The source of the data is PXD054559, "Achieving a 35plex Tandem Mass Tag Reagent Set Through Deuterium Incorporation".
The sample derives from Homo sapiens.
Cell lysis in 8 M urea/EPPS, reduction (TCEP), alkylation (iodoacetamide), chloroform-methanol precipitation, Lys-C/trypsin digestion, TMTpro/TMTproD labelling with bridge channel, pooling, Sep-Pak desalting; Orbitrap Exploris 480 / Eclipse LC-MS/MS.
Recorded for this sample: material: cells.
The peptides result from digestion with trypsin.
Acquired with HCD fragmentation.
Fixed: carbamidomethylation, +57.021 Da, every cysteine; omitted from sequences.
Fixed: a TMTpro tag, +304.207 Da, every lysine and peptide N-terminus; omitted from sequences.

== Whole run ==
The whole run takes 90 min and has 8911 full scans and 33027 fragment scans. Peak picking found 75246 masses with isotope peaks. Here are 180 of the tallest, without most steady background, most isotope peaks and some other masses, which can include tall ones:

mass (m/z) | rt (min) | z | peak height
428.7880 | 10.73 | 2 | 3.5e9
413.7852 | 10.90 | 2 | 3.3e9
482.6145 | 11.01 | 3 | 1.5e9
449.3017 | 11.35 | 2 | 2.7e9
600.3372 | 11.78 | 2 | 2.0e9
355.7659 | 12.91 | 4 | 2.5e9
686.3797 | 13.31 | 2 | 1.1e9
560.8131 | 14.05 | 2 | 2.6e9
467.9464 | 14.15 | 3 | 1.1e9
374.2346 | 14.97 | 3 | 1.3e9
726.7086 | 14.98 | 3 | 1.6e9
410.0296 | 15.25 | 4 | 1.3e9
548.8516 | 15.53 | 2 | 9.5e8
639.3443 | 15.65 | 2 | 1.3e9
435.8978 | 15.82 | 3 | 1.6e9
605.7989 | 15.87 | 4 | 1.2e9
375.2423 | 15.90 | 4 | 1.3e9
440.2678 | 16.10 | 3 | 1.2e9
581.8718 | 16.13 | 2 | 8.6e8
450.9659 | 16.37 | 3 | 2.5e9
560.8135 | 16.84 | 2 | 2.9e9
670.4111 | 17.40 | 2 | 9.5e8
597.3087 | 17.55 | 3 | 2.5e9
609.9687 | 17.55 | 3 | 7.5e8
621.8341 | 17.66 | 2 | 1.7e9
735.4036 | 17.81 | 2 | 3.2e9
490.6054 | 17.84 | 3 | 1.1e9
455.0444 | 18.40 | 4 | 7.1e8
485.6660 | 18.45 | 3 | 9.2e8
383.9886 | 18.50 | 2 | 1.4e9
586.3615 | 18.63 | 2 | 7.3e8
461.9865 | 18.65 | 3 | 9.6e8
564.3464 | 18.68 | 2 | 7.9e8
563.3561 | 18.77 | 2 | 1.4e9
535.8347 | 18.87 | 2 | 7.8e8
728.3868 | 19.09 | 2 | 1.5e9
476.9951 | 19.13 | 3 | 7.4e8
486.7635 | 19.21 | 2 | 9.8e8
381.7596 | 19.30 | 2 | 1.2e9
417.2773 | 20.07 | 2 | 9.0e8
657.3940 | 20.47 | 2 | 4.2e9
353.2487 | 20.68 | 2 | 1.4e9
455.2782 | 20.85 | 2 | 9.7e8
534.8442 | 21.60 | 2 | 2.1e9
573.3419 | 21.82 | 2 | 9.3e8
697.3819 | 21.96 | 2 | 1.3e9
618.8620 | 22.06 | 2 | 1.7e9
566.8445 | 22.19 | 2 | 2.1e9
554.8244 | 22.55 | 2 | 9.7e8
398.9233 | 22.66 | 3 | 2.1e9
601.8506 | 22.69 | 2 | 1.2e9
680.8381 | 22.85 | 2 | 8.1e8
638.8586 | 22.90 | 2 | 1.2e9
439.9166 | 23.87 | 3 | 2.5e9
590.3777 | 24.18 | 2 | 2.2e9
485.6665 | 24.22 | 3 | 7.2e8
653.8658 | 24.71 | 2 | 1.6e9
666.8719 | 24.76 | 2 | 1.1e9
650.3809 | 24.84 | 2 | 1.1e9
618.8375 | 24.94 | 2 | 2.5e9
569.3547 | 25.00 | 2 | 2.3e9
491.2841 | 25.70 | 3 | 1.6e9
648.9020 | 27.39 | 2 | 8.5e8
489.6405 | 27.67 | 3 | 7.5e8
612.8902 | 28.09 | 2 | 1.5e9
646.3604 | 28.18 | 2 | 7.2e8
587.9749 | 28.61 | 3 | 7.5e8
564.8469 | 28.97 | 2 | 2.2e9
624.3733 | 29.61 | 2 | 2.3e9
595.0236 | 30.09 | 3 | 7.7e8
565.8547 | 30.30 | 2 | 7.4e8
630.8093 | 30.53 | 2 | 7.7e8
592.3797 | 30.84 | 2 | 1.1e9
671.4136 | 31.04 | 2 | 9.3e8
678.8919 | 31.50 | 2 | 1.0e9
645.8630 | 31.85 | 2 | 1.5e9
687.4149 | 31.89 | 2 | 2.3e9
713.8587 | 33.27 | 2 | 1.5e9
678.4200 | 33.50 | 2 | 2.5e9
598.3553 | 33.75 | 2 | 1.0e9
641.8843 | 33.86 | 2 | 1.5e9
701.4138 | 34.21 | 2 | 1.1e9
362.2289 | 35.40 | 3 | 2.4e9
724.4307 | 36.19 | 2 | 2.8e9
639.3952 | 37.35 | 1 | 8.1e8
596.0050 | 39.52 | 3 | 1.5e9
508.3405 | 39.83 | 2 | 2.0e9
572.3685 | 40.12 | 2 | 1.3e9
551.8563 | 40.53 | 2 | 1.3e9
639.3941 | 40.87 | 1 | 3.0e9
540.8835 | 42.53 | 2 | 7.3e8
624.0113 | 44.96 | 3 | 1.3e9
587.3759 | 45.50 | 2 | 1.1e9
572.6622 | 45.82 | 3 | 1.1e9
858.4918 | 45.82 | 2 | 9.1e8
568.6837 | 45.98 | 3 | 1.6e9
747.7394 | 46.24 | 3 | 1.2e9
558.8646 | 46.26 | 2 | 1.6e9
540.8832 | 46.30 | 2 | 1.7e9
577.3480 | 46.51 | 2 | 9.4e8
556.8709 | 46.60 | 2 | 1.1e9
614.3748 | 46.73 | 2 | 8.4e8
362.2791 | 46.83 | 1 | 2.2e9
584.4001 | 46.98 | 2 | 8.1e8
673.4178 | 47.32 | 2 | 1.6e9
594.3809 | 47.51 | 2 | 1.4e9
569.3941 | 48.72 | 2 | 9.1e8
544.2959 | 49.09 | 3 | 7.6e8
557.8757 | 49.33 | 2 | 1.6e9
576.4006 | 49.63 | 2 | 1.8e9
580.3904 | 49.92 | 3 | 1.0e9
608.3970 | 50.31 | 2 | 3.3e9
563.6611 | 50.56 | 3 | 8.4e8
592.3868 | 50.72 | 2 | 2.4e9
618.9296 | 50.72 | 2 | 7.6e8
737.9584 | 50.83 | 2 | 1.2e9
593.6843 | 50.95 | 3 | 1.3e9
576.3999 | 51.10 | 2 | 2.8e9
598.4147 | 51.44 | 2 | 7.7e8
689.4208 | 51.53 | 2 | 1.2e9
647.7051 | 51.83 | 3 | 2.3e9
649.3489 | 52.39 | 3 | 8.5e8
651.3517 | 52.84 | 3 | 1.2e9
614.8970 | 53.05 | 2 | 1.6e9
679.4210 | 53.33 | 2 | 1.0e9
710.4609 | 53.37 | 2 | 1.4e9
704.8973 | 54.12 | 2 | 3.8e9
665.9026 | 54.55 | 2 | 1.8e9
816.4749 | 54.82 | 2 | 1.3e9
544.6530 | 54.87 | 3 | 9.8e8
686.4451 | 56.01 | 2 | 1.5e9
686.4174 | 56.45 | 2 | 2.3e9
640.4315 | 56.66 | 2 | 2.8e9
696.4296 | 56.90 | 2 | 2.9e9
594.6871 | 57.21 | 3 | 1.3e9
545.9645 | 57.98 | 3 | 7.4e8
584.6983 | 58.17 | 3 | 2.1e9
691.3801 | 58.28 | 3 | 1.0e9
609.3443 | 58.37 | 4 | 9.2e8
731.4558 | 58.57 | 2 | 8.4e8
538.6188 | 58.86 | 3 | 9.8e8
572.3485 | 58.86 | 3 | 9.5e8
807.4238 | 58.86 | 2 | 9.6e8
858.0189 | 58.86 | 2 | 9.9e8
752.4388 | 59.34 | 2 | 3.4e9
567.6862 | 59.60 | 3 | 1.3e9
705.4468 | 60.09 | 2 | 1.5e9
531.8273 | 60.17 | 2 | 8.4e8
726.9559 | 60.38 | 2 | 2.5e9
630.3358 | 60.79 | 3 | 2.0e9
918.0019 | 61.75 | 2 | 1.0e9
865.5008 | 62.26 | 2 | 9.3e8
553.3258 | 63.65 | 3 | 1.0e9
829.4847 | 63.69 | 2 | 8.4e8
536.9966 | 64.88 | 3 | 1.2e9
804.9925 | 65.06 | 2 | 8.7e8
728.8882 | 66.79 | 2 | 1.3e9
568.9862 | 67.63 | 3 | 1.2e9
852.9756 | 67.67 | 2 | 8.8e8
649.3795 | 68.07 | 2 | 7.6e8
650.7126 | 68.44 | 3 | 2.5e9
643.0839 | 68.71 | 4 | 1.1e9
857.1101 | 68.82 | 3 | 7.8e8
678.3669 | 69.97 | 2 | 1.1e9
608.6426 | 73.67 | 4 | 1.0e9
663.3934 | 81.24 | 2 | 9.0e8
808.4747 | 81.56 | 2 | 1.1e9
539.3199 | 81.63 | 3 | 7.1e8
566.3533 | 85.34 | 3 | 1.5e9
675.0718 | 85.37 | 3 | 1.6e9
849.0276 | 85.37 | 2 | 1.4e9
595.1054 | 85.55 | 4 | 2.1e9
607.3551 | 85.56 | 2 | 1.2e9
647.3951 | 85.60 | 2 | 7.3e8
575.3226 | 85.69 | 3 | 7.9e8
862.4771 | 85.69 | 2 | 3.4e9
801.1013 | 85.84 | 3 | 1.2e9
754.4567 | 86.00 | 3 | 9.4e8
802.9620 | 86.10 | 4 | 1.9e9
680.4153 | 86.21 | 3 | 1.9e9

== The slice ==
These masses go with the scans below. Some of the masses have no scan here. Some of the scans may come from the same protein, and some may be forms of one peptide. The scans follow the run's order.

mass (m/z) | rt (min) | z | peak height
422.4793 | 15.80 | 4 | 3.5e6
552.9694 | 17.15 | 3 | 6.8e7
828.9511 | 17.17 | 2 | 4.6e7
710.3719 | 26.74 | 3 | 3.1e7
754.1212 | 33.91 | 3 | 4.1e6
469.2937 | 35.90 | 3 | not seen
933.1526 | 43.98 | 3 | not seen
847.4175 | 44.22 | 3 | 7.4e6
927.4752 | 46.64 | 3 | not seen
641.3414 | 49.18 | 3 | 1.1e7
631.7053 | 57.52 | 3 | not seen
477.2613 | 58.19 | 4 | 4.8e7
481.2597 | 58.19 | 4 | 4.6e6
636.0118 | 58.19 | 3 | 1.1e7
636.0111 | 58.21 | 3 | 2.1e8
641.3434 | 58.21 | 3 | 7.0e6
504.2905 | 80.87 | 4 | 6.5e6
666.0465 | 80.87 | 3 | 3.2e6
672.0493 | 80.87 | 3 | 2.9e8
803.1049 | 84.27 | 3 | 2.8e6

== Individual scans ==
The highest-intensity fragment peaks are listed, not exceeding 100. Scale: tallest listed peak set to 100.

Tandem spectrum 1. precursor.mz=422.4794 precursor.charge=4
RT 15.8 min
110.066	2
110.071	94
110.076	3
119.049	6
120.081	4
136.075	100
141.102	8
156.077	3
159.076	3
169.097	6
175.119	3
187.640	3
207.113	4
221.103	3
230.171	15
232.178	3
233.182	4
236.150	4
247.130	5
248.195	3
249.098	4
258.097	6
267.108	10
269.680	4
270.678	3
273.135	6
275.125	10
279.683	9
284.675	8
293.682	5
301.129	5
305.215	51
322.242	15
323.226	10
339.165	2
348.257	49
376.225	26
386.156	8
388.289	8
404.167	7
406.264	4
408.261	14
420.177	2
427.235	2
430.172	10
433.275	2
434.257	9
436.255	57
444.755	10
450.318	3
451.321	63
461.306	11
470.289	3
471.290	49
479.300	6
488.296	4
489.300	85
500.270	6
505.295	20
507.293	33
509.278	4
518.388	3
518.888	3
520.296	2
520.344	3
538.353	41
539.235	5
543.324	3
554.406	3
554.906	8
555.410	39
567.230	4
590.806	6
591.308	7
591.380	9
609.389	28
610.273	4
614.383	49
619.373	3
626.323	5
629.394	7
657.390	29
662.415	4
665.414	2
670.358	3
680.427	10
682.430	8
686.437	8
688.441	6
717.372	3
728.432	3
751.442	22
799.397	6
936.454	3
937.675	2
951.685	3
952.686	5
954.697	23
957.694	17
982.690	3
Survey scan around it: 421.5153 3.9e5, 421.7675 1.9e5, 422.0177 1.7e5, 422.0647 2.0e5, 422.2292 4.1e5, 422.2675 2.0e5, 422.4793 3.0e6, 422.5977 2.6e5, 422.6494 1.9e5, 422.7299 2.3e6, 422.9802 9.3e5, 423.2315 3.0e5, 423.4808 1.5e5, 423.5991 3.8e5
Interpretation: MAYEHHYK, probability 99%
From: ATP-dependent RNA helicase DDX3X (DDX3X, O00571) (or a close relative)
What each peak is:
451.32 y(1)
614.38 y(2)
751.44 y(3)
376.23 y(3)++
444.76 y(4)++
509.28 y(5)++
590.81 y(6)++
626.32 y(7)++
436.26 b(1)
507.29 b(2)
670.36 b(3)
799.40 b(4)
936.45 b(5)
500.27 y(5)-H2O++
408.26 a(1)
479.30 a(2)
386.16 int. EHH-H2O
404.17 int. EHH
430.17 int. YEH
567.23 int. YEHH
110.07 H immonium
136.08 Y immonium
305.22 whole tag
591.31 y(6)++ isotope

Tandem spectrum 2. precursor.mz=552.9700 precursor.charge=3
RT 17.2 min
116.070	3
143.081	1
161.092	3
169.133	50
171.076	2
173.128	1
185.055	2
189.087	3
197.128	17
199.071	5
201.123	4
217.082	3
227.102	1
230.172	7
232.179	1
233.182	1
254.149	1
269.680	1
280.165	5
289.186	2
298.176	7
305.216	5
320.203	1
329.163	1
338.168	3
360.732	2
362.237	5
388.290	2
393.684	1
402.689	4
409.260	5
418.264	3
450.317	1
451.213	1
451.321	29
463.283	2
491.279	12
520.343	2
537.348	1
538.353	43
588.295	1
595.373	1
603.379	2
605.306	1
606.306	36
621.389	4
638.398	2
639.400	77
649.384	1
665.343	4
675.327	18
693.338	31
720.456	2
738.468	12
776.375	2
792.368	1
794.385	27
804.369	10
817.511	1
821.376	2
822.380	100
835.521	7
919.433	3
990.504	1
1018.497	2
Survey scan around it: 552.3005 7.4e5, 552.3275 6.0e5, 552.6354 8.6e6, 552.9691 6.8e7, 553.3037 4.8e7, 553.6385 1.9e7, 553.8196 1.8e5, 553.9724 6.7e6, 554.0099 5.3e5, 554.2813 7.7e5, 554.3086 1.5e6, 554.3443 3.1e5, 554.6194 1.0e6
Interpretation: GEDSEPVTSK, probability 99%
From: Protein enabled homolog (ENAH, Q8N8S7)
What each peak is:
451.32 y(1)
538.35 y(2)
269.68 y(2)++
639.40 y(3)
320.20 y(3)++
738.47 y(4)
835.52 y(5)
418.26 y(5)++
362.24 b(1)
491.28 b(2)
606.31 b(3)
693.34 b(4)
822.38 b(5)
919.43 b(6)
1018.50 b(7)
520.34 y(2)-H2O
621.39 y(3)-H2O
720.46 y(4)-H2O
360.73 y(4)-H2O++
817.51 y(5)-H2O
409.26 y(5)-H2O++
588.30 b(3)-H2O
675.33 b(4)-H2O
804.37 b(5)-H2O
463.28 a(2)
665.34 a(4)
794.39 a(5)
990.50 a(7)
161.09 int. TS-CO
169.13 int. PV-CO
171.08 int. TS-H2O
173.13 int. VT-CO
189.09 int. TS
197.13 int. PV
199.07 int. SE-H2O
201.12 int. VT
217.08 int. SE
227.10 int. EP
280.17 int. PVT-H2O
298.18 int. PVT
305.22 whole tag

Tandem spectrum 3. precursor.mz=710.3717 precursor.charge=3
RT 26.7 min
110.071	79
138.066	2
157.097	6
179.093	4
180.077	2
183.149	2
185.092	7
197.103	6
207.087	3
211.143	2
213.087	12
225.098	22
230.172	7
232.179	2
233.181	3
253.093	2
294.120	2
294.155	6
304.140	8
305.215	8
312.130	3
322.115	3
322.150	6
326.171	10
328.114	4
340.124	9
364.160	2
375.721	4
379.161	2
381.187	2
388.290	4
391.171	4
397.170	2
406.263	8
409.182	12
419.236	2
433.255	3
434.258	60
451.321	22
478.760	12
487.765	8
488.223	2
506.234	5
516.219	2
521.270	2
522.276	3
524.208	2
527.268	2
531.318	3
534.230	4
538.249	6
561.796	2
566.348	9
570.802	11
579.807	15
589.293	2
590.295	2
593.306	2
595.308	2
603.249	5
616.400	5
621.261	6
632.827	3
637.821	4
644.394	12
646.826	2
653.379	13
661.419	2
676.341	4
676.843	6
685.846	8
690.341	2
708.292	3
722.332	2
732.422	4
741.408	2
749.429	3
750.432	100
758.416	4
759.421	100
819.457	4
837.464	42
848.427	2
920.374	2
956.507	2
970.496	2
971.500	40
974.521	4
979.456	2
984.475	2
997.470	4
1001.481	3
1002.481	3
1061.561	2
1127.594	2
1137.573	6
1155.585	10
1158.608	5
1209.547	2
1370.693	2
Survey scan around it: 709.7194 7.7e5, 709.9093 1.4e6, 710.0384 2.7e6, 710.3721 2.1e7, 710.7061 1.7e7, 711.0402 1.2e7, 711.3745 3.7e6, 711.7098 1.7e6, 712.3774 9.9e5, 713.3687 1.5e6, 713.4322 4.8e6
Interpretation: EPLDPDPSHSPSDK, probability 99%
From: Torsin-1A-interacting protein 2 (TOR1AIP2, Q8NFQ8)
What each peak is:
451.32 y(1)
566.35 y(2)
653.38 y(3)
750.43 y(4)
375.72 y(4)++
837.46 y(5)
419.24 y(5)++
974.52 y(6)
487.77 y(6)++
1061.56 y(7)
1158.61 y(8)
579.81 y(8)++
1370.69 y(10)
685.85 y(10)++
848.43 y(13)++
434.26 b(1)
644.39 b(3)
759.42 b(4)
971.50 b(6)
1155.59 b(8)
646.83 b(9)++
690.34 b(10)++
732.42 y(4)-H2O
819.46 y(5)-H2O
956.51 y(6)-H2O
478.76 y(6)-H2O++
522.28 y(7)-H2O++
570.80 y(8)-H2O++
676.84 y(10)-H2O++
741.41 b(4)-H2O
1137.57 b(8)-H2O
637.82 b(9)-H2O++
406.26 a(1)
616.40 a(3)
1127.59 a(8)
157.10 int. PS-CO
183.15 int. PL-CO
185.09 int. PS
197.10 int. SH-CO
207.09 int. SH-H2O
211.14 int. PL
213.09 int. DP
225.10 int. SH
294.12 int. SHS-H2O
304.14 int. PSH-H2O
312.13 int. SHS
322.15 int. PSH
326.17 int. PLD
328.11 int. DPD
397.17 int. PDPS
409.18 int. PSHS
506.23 int. PSHSP
534.23 int. PDPSH
538.25 int. PLDPD
621.26 int. PDPSHS
110.07 H immonium
305.22 whole tag

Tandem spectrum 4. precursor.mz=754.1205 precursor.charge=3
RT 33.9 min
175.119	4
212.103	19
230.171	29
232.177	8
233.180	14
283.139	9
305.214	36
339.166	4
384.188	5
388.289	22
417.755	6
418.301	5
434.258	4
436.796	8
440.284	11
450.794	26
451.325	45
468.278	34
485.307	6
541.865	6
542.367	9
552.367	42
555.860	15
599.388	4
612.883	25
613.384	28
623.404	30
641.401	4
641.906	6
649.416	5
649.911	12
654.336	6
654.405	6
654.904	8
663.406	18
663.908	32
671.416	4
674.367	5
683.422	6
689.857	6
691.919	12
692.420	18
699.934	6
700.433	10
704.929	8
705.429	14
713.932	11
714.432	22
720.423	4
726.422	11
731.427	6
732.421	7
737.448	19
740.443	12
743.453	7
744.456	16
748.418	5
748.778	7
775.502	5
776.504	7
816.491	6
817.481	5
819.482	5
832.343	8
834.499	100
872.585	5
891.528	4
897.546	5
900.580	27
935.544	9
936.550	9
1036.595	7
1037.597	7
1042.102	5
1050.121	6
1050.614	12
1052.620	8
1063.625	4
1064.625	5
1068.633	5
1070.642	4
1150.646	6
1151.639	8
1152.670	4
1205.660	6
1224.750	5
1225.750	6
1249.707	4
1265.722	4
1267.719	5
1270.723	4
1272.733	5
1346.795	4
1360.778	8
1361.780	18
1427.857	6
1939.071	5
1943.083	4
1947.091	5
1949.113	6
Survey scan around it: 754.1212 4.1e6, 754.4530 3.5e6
Interpretation: YKPLNTTPNATK, probability 99%
From: Serine/threonine-protein phosphatase 1 regulatory subunit 10 (PPP1R10, Q96QC0)
What each peak is:
451.33 y(1)
552.37 y(2)
623.40 y(3)
737.45 y(4)
834.50 y(5)
417.76 y(5)++
935.54 y(6)
1036.60 y(7)
1150.65 y(8)
1360.78 y(10)
468.28 b(1)
900.58 b(2)
450.79 b(2)++
555.86 b(4)++
1224.75 b(5)
612.88 b(5)++
663.41 b(6)++
713.93 b(7)++
819.48 b(9)++
720.42 y(4)-NH3
816.49 y(5)-H2O
817.48 y(5)-NH3
654.41 b(6)-H2O++
704.93 b(7)-H2O++
440.28 a(1)
872.59 a(2)
212.10 int. PN
283.14 int. PNA
384.19 int. TPNA
305.21 whole tag
613.38 b(5)++ isotope
654.90 b(6)-H2O++ isotope
705.43 b(7)-H2O++ isotope
936.55 y(6) isotope
1037.60 y(7) isotope
1151.64 y(8) isotope
1225.75 b(5) isotope

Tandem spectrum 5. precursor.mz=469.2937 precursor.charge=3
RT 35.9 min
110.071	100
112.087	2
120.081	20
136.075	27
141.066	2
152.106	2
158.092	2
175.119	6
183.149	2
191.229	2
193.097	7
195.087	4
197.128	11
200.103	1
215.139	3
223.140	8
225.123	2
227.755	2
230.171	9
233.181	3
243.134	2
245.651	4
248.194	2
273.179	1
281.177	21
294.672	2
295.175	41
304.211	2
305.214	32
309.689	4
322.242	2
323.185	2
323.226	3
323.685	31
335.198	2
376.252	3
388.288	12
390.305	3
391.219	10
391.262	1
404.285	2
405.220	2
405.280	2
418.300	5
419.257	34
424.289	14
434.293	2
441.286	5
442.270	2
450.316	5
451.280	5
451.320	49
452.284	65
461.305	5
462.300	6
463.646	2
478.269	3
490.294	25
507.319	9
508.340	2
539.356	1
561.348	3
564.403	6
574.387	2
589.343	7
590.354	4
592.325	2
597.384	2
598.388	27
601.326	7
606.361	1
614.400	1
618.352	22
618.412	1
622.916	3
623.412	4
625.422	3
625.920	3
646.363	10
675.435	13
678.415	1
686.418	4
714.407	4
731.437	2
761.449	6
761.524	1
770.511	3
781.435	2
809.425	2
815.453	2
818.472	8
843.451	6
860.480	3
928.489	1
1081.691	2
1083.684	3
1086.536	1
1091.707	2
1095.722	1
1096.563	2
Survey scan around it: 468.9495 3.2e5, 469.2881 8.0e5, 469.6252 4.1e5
Interpretation: NAQLE(-h2o)LK, probability 90%
From: DnaJ homolog subfamily C member 7 (DNAJC7, Q99615)
What each peak is:
451.32 y(1)
564.40 y(2)
675.44 y(3)
419.26 b(1)
490.29 b(2)
618.35 b(3)
731.44 b(4)
434.29 y(1)-NH3
770.51 y(4)-H2O
601.33 b(3)-NH3
714.41 b(4)-NH3
391.26 a(1)
462.30 a(2)
590.35 a(3)
305.21 whole tag

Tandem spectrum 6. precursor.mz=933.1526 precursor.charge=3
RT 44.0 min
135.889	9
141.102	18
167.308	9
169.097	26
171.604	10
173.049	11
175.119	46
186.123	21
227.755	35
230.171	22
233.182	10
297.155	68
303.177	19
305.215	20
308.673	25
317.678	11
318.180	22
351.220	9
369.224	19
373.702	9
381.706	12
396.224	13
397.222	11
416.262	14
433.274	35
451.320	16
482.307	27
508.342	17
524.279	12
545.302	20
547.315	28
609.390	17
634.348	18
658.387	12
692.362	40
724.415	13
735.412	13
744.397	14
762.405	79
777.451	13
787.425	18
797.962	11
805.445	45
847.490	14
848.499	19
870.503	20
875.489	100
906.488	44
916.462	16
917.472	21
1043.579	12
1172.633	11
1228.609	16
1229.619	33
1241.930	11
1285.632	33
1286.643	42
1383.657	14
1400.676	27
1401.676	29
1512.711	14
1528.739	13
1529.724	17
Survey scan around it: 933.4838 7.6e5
Interpretation: QNSQLPAQVQNGPSQEELEIQR, probability 99%
From: Protein enabled homolog (ENAH, Q8N8S7)
What each peak is:
175.12 y(1)
303.18 y(2)
416.26 y(3)
545.30 y(4)
658.39 y(5)
787.43 y(6)
1228.61 y(10)
1285.63 y(11)
433.27 b(1)
547.32 b(2)
634.35 b(3)
762.41 b(4)
875.49 b(5)
1043.58 b(7)
744.40 b(4)-H2O
847.49 a(5)
297.16 int. PAQ
396.22 int. PAQV
524.28 int. PAQVQ
305.22 whole tag
1286.64 y(11) isotope

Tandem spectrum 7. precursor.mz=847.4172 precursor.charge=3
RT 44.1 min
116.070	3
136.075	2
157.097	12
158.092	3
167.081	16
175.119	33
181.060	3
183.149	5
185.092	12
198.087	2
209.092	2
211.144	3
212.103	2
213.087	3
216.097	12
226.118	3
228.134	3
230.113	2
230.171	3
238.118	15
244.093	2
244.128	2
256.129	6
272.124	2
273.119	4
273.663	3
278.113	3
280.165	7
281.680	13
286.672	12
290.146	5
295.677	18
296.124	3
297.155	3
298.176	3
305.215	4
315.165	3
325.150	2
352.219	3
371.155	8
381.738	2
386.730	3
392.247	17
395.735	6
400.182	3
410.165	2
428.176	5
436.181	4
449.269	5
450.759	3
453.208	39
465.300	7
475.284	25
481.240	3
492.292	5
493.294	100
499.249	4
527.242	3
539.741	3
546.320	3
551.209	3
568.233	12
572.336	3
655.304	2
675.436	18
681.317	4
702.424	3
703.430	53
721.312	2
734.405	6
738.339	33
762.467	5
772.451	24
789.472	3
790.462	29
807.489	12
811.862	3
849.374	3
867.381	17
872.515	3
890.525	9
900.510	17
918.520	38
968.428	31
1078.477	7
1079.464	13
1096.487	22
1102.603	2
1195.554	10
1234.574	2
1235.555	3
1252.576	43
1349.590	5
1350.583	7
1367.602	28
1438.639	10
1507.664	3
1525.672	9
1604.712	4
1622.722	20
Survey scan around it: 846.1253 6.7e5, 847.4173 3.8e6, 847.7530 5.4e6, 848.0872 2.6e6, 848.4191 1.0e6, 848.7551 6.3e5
Interpretation: STPLSQPSAN(deam)GVQTEGLDYDR, probability 99%
From: Protein enabled homolog (ENAH, Q8N8S7)
What each peak is:
175.12 y(1)
290.15 y(2)
453.21 y(3)
568.23 y(4)
681.32 y(5)
738.34 y(6)
867.38 y(7)
968.43 y(8)
1096.49 y(9)
1195.55 y(10)
1252.58 y(11)
1367.60 y(12)
1438.64 y(13)
1525.67 y(14)
1622.72 y(15)
811.86 y(15)++
392.25 b(1)
493.29 b(2)
703.43 b(4)
790.46 b(5)
918.52 b(6)
1102.60 b(8)
158.09 y(1)-NH3
273.12 y(2)-NH3
436.18 y(3)-NH3
551.21 y(4)-NH3
721.31 y(6)-NH3
849.37 y(7)-H2O
1078.48 y(9)-H2O
1079.46 y(9)-NH3
539.74 y(9)-H2O++
1234.57 y(11)-H2O
1235.56 y(11)-NH3
1349.59 y(12)-H2O
1350.58 y(12)-NH3
1507.66 y(14)-H2O
1604.71 y(15)-H2O
475.28 b(2)-H2O
572.34 b(3)-H2O
772.45 b(5)-H2O
900.51 b(6)-H2O
465.30 a(2)
675.44 a(4)
762.47 a(5)
890.53 a(6)
157.10 int. GV
167.08 int. PS-H2O
183.15 int. PL-CO
185.09 int. PS
198.09 int. SQ-H2O
211.14 int. PL
212.10 int. QT-H2O
216.10 int. SQ
226.12 int. QP
228.13 int. VQ
230.11 int. QT
238.12 int. PSA-H2O
244.09 int. AN(deam)G
256.13 int. PSA
272.12 int. N(deam)GV
280.17 int. PLS-H2O
298.18 int. PLS
371.16 int. PSAN(deam)
400.18 int. SQPS
428.18 int. PSAN(deam)G
527.24 int. PSAN(deam)GV
136.08 Y immonium
305.22 whole tag

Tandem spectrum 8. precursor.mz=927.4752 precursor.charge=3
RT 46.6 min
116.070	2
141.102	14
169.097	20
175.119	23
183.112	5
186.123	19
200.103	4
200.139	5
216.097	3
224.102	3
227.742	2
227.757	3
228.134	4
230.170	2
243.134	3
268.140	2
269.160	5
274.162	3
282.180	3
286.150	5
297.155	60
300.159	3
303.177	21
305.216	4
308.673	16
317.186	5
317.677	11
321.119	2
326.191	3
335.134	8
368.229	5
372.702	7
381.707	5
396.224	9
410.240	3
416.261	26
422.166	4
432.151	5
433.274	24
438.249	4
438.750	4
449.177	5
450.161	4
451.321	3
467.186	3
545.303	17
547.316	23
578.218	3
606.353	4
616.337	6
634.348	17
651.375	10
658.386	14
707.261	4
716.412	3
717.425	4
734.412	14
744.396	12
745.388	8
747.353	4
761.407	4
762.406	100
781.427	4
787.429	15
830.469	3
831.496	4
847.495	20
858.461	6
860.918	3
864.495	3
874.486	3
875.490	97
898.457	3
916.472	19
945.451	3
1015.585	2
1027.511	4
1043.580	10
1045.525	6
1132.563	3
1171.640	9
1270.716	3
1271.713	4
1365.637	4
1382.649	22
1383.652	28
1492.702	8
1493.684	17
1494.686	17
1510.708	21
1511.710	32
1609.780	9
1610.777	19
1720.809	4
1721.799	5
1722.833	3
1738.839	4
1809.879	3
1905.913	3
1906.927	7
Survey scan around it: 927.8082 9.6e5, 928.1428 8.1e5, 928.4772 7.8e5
Against scan 6, this peptide measures about 17.03 Da lighter. Shared peaks include that scan's b(5), b(7), y(1), y(2), y(3), y(4), y(5) and y(6).
Interpretation: QNSQLPAQVQN(-nh3)GPSQEELEIQR, probability 50% / QNSQLPAQVQNGPSQ(-nh3)EELEIQR, probability 20% / none of these, probability 30%
The peaks do not settle the modification site.
From: Protein enabled homolog (ENAH, Q8N8S7), if the peptide is right
What each peak is (first sequence):
175.12 y(1)
303.18 y(2)
416.26 y(3)
545.30 y(4)
658.39 y(5)
787.43 y(6)
916.47 y(7)
1382.65 y(12)
1510.71 y(13)
1609.78 y(14)
1905.91 y(17)
433.27 b(1)
547.32 b(2)
634.35 b(3)
762.41 b(4)
875.49 b(5)
1043.58 b(7)
1171.64 b(8)
1270.72 b(9)
286.15 y(2)-NH3
898.46 y(7)-H2O
1027.51 y(8)-NH3
1365.64 y(12)-NH3
1492.70 y(13)-H2O
1493.68 y(13)-NH3
747.35 y(13)-NH3++
1720.81 y(15)-NH3
616.34 b(3)-H2O
744.40 b(4)-H2O
858.46 b(5)-NH3
606.35 a(3)
734.41 a(4)
847.50 a(5)
1015.59 a(7)
141.10 int. PA-CO
169.10 int. PA
200.10 int. AQ
200.14 int. QV-CO
216.10 int. SQ
228.13 int. QV
243.13 int. EL
282.18 int. LPA
297.16 int. PAQ
396.22 int. PAQV
410.24 int. QLPA
305.22 whole tag
1271.71 b(9) isotope
1383.65 y(12) isotope
1494.69 y(13)-NH3 isotope
1511.71 y(13) isotope
1721.80 y(15)-NH3 isotope
1906.93 y(17) isotope

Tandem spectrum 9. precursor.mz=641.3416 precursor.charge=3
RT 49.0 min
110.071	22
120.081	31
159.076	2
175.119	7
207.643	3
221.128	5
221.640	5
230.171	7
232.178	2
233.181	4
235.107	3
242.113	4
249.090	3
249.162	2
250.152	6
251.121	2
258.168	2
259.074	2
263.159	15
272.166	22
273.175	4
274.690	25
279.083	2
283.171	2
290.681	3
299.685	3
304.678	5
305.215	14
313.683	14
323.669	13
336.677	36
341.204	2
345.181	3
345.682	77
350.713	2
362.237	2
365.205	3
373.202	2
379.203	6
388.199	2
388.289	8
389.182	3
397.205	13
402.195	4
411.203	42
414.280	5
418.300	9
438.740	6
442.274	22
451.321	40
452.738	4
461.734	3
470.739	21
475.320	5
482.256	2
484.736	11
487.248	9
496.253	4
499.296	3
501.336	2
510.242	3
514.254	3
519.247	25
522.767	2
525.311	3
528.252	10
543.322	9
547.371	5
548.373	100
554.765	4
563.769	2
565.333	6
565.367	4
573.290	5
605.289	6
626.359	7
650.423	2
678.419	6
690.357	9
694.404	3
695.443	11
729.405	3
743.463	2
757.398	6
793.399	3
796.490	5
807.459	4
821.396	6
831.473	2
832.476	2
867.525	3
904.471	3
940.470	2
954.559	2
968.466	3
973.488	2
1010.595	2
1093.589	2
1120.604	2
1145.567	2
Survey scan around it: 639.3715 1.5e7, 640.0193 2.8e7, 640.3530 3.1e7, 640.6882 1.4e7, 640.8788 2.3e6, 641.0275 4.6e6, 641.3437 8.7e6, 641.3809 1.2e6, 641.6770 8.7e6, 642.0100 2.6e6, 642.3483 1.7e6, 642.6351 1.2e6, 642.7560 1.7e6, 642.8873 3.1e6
Interpretation: HTM(ox)MFSATFPK, probability 98%
From: ATP-dependent RNA helicase DDX3X (DDX3X, O00571) (or a close relative)
What each peak is:
451.32 y(1)
548.37 y(2)
274.69 y(2)++
695.44 y(3)
796.49 y(4)
867.53 y(5)
954.56 y(6)
442.27 b(1)
221.64 b(1)++
543.32 b(2)
272.17 b(2)++
690.36 b(3)
345.68 b(3)++
821.40 b(4)
411.20 b(4)++
968.47 b(5)
484.74 b(5)++
528.25 b(6)++
563.77 b(7)++
678.42 y(3)-NH3
525.31 b(2)-H2O
263.16 b(2)-H2O++
626.36 b(3)-CH4SO
336.68 b(3)-H2O++
757.40 b(4)-CH4SO
402.20 b(4)-H2O++
904.47 b(5)-CH4SO
519.25 b(6)-H2O++
554.77 b(7)-H2O++
605.29 b(8)-H2O++
414.28 a(1)
793.40 a(4)
940.47 a(5)
159.08 int. SA
235.11 int. FS
249.09 int. TM(ox)
279.08 int. M(ox)M
110.07 H immonium
120.08 F immonium
305.22 whole tag

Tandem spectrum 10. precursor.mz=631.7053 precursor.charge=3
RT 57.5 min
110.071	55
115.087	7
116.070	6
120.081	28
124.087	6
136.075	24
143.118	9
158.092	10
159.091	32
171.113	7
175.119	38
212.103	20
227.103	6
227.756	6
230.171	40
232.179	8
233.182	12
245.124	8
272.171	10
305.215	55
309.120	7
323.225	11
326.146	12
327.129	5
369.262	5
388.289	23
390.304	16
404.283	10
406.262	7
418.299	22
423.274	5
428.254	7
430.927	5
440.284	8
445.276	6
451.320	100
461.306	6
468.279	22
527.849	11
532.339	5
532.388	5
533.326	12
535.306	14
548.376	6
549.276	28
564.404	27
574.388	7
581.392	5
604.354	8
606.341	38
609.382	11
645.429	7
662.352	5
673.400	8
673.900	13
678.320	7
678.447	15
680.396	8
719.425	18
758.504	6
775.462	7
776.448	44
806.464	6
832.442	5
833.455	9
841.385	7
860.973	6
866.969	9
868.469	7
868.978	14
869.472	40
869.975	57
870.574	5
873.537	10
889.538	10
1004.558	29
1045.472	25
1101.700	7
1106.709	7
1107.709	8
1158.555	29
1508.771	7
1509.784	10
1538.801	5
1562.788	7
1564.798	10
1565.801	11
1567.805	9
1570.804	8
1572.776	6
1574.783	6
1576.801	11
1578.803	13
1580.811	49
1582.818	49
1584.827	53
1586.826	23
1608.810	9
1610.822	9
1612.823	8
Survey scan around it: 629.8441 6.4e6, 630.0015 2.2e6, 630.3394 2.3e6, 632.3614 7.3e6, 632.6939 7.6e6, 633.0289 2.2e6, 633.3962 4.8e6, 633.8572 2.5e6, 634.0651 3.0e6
Interpretation: TEALGIDPNNIK, probability 99%
From: DnaJ homolog subfamily C member 7 (DNAJC7, Q99615)
What each peak is:
451.32 y(1)
564.40 y(2)
678.45 y(3)
445.28 y(5)++
406.26 b(1)
535.31 b(2)
606.34 b(3)
719.43 b(4)
776.45 b(5)
889.54 b(6)
1004.56 b(7)
775.46 y(4)-NH3
326.15 int. PNN
327.13 int. DPN
305.22 whole tag

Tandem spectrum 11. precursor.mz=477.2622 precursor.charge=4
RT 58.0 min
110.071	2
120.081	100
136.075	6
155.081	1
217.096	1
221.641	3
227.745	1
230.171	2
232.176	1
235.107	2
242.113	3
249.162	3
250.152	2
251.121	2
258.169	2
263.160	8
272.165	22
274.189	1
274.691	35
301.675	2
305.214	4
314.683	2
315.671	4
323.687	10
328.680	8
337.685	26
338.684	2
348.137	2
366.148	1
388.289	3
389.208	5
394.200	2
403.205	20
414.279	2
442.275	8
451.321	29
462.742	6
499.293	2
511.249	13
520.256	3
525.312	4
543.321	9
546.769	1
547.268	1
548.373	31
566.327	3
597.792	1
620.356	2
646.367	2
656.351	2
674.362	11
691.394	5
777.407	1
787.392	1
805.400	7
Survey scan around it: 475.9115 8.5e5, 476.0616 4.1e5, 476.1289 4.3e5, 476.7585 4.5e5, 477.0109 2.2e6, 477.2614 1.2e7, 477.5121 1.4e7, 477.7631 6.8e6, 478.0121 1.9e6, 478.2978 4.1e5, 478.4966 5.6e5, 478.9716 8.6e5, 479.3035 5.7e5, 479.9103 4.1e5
Compared with scan 9, the neutral mass is about 15.98 Da lighter. The peaks in common include that scan's b(1), b(1)++, b(2), b(2)++, y(1), y(2) and y(2)++. Moved by the same mass, divided by the ion's charge: that scan's b(3) to 674.36, b(3)++ to 337.69, b(4) to 805.40, b(4)++ to 403.21, b(6)++ to 520.26.
Interpretation: HTMMFSATFPK, probability 99%
From: ATP-dependent RNA helicase DDX3X (DDX3X, O00571) (or a close relative)
What each peak is:
451.32 y(1)
548.37 y(2)
274.69 y(2)++
442.28 b(1)
221.64 b(1)++
543.32 b(2)
272.17 b(2)++
674.36 b(3)
337.69 b(3)++
805.40 b(4)
403.21 b(4)++
520.26 b(6)++
525.31 b(2)-H2O
263.16 b(2)-H2O++
656.35 b(3)-H2O
328.68 b(3)-H2O++
787.39 b(4)-H2O
394.20 b(4)-H2O++
511.25 b(6)-H2O++
546.77 b(7)-H2O++
414.28 a(1)
646.37 a(3)
777.41 a(4)
217.10 int. FS-H2O
235.11 int. FS
348.14 int. MFS-H2O
366.15 int. MFS
110.07 H immonium
120.08 F immonium
305.21 whole tag
547.27 b(7)-H2O++ isotope

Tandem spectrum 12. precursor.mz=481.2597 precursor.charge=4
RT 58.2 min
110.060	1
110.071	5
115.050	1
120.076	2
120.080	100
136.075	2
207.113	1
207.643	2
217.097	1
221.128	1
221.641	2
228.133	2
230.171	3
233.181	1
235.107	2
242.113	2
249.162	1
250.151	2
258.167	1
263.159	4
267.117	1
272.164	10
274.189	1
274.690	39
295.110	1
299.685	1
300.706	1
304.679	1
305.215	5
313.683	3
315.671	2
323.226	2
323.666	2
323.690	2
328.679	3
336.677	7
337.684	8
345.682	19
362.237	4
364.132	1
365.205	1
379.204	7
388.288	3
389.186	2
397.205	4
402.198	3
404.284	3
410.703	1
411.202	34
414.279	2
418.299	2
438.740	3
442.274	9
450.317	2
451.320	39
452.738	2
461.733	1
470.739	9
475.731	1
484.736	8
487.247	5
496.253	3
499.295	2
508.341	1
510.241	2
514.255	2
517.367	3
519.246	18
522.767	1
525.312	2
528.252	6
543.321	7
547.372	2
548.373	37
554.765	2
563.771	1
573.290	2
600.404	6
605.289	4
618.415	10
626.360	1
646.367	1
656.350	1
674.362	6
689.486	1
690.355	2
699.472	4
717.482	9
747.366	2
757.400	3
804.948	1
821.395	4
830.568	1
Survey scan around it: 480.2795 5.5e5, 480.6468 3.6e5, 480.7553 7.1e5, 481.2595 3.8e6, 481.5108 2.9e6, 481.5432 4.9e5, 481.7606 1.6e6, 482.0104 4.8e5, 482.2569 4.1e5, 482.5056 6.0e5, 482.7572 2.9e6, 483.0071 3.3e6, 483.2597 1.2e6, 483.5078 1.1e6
The same neutral mass as scan 9, in a different charge state, but 9 min later. A modification may sit on another residue here, which would move the fragments between the two sites. Shared peaks include scan 9's b(4), b(4)++, b(5)++, b(6)++, b(7)++, y(1), y(2) and y(2)++.
Interpretation: HTMM(ox)FSATFPK, probability 90% / HTM(ox)MFSATFPK, probability 5%
The peaks do not settle the modification site.
From: ATP-dependent RNA helicase DDX3X (DDX3X, O00571) (or a close relative)
What each peak is (first sequence):
451.32 y(1)
548.37 y(2)
274.69 y(2)++
690.36 y(9)++
345.68 y(9)++++
442.27 b(1)
221.64 b(1)++
543.32 b(2)
272.16 b(2)++
674.36 b(3)
337.68 b(3)++
821.40 b(4)
411.20 b(4)++
484.74 b(5)++
528.25 b(6)++
563.77 b(7)++
525.31 b(2)-H2O
263.16 b(2)-H2O++
656.35 b(3)-H2O
328.68 b(3)-H2O++
757.40 b(4)-CH4SO
402.20 b(4)-H2O++
475.73 b(5)-H2O++
519.25 b(6)-H2O++
554.77 b(7)-H2O++
605.29 b(8)-H2O++
414.28 a(1)
646.37 a(3)
207.11 int. FS-CO
217.10 int. FS-H2O
235.11 int. FS
267.12 int. M(ox)F-CO
295.11 int. M(ox)F
110.07 H immonium
120.08 F immonium
305.22 whole tag

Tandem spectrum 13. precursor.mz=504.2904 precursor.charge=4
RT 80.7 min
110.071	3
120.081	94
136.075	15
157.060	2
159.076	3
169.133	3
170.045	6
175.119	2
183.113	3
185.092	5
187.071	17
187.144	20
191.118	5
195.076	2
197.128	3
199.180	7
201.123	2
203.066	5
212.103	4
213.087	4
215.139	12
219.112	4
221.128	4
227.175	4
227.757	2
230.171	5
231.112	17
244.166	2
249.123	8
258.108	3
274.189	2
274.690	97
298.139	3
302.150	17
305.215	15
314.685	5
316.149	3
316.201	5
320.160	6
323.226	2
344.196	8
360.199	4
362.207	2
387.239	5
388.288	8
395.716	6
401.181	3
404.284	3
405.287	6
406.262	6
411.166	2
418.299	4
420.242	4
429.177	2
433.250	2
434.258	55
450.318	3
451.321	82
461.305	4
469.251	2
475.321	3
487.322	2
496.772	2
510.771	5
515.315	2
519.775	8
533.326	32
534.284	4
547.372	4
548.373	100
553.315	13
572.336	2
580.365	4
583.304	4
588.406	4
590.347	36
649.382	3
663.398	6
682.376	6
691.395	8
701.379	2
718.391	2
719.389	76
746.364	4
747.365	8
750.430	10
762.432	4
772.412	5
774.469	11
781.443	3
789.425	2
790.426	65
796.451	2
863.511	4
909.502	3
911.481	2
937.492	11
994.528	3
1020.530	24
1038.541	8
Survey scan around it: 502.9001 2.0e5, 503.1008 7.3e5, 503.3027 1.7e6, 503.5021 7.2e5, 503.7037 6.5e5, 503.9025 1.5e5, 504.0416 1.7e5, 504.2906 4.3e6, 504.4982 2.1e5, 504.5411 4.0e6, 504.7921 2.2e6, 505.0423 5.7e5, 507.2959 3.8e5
Interpretation: EVGEAFTILSDPK, probability 99%
From: DnaJ homolog subfamily C member 7 (DNAJC7, Q99615)
What each peak is:
451.32 y(1)
548.37 y(2)
274.69 y(2)++
663.40 y(3)
750.43 y(4)
863.51 y(5)
434.26 b(1)
533.33 b(2)
590.35 b(3)
719.39 b(4)
790.43 b(5)
937.49 b(6)
1038.54 b(7)
515.32 b(2)-H2O
572.34 b(3)-H2O
701.38 b(4)-H2O
772.41 b(5)-H2O
1020.53 b(7)-H2O
406.26 a(1)
691.40 a(4)
762.43 a(5)
909.50 a(6)
159.08 int. GE-CO
183.11 int. LS-H2O
185.09 int. DP-CO
187.07 int. GE
187.14 int. TI-CO
191.12 int. AF-CO
197.13 int. TI-H2O
199.18 int. IL-CO
201.12 int. LS
203.07 int. SD
213.09 int. DP
215.14 int. TI
219.11 int. AF
221.13 int. FT-CO
227.18 int. IL
231.11 int. FT-H2O
249.12 int. FT
258.11 int. GEA
298.14 int. LSD-H2O
302.15 int. AFT-H2O
316.15 int. LSD
320.16 int. AFT
344.20 int. FTI-H2O
362.21 int. FTI
120.08 F immonium
305.22 whole tag

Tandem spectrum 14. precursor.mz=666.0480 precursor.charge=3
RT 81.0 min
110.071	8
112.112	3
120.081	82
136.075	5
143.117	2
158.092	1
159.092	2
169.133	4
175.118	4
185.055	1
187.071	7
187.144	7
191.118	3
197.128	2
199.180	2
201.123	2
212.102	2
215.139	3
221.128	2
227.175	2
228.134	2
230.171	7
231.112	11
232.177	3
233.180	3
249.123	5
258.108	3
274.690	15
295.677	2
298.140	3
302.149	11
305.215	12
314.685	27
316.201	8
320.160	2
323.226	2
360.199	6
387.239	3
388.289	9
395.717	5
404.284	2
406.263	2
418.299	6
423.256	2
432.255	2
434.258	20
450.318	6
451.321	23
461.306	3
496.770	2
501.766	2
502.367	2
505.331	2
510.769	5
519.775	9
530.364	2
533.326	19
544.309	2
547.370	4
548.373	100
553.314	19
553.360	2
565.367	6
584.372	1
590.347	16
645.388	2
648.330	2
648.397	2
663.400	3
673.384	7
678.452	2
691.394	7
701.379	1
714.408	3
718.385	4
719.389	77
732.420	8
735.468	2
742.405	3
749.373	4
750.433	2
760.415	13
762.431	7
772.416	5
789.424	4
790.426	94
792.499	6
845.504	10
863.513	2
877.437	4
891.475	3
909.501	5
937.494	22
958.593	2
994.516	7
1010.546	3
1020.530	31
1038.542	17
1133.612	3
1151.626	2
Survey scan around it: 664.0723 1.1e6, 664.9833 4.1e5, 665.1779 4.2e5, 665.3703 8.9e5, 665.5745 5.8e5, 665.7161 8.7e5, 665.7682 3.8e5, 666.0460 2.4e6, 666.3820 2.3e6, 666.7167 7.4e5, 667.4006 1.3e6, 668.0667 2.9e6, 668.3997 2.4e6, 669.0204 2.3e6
Interpretation: no peptide assigned

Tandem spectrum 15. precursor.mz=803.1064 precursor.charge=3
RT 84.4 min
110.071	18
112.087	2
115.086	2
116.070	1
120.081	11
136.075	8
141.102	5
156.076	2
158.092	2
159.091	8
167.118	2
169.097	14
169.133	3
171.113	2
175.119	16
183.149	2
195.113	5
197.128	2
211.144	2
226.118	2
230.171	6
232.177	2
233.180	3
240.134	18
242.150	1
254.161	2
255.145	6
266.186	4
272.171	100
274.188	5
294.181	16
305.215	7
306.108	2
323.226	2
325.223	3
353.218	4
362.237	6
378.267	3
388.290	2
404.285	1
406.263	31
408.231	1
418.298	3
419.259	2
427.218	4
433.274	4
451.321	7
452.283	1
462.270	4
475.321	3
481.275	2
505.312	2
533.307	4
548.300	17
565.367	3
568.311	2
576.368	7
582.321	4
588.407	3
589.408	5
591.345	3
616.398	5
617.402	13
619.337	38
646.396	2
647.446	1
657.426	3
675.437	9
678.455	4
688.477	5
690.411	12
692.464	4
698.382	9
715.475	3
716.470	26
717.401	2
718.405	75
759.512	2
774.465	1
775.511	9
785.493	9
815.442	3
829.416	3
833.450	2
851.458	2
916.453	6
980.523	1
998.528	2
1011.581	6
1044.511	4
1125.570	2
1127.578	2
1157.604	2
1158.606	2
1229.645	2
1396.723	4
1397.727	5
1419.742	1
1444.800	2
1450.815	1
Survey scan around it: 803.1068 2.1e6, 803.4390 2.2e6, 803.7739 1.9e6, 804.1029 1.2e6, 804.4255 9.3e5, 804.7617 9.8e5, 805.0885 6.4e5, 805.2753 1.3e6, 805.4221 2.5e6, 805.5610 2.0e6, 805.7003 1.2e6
Interpretation: QDAVPPVPAALQSMPTLDPR, probability 99%
From: Zinc finger CCCH domain-containing protein 4 (ZC3H4, Q9UPT8)
What each peak is:
175.12 y(1)
272.17 y(2)
698.38 y(6)
829.42 y(7)
916.45 y(8)
1044.51 y(9)
1157.60 y(10)
1396.72 y(13)
433.27 b(1)
548.30 b(2)
619.34 b(3)
718.41 b(4)
1011.58 b(7)
158.09 y(1)-NH3
254.16 y(2)-H2O
255.15 y(2)-NH3
591.35 a(3)
690.41 a(4)
141.10 int. PA-CO
167.12 int. PP-CO
169.10 int. PA
169.13 int. VP-CO
171.11 int. AV
195.11 int. PP
197.13 int. VP
240.13 int. PAA
242.15 int. LQ
294.18 int. VPP
353.22 int. PAAL
427.22 int. PTLD
462.27 int. PPVPA
481.28 int. PAALQ
533.31 int. PPVPAA
568.31 int. PAALQS
112.09 R-NH3 immonium
305.22 whole tag
1158.61 y(10) isotope
1397.73 y(13) isotope

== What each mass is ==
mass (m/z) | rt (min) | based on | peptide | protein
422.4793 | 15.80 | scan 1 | MAYEHHYK | DDX3X (or a close relative)
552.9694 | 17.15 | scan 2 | GEDSEPVTSK | ENAH
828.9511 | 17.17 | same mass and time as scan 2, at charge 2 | GEDSEPVTSK | ENAH
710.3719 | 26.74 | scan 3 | EPLDPDPSHSPSDK | TOR1AIP2
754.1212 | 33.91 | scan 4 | YKPLNTTPNATK | PPP1R10
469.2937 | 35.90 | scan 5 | NAQLE(-h2o)LK | DNAJC7
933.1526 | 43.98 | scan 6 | QNSQLPAQVQNGPSQEELEIQR | ENAH
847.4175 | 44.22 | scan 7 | STPLSQPSAN(deam)GVQTEGLDYDR | ENAH
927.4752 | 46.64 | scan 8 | QNSQLPAQVQN(-nh3)GPSQEELEIQR (uncertain) | ENAH, if the peptide is right
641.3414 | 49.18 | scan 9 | HTM(ox)MFSATFPK | DDX3X (or a close relative)
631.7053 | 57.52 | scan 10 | TEALGIDPNNIK | DNAJC7
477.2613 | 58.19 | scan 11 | HTMMFSATFPK | DDX3X (or a close relative)
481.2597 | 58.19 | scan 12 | HTMM(ox)FSATFPK (site uncertain) | DDX3X (or a close relative)
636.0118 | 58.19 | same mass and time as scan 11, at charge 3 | HTMMFSATFPK | DDX3X (or a close relative)
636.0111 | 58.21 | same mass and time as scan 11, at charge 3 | HTMMFSATFPK | DDX3X (or a close relative)
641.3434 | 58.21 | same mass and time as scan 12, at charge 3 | HTMM(ox)FSATFPK (site uncertain) | DDX3X (or a close relative)
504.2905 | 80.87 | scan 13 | EVGEAFTILSDPK | DNAJC7
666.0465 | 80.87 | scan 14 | unassigned | -
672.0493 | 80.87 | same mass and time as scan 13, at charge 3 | EVGEAFTILSDPK | DNAJC7
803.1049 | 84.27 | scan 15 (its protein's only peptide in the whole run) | QDAVPPVPAALQSMPTLDPR | ZC3H4 (rests on one peptide)

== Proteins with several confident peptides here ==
- Scans 1, 9, 11 and 12: 2 peptides of ATP-dependent RNA helicase DDX3X (DDX3X, O00571). These scans cover residues 377-387 and 574-581 of its 662 residues. Each could also come from a close relative.
- Scans 2, 6 and 7: 3 peptides of Protein enabled homolog (ENAH, Q8N8S7). These scans cover residues 123-144, 474-483 and 537-557 of its 591 residues. Scan 8 may belong here too.
- Scans 5, 10 and 13: 3 peptides of DnaJ homolog subfamily C member 7 (DNAJC7, Q99615). These scans cover residues 280-291, 369-375 and 430-442 of its 494 residues.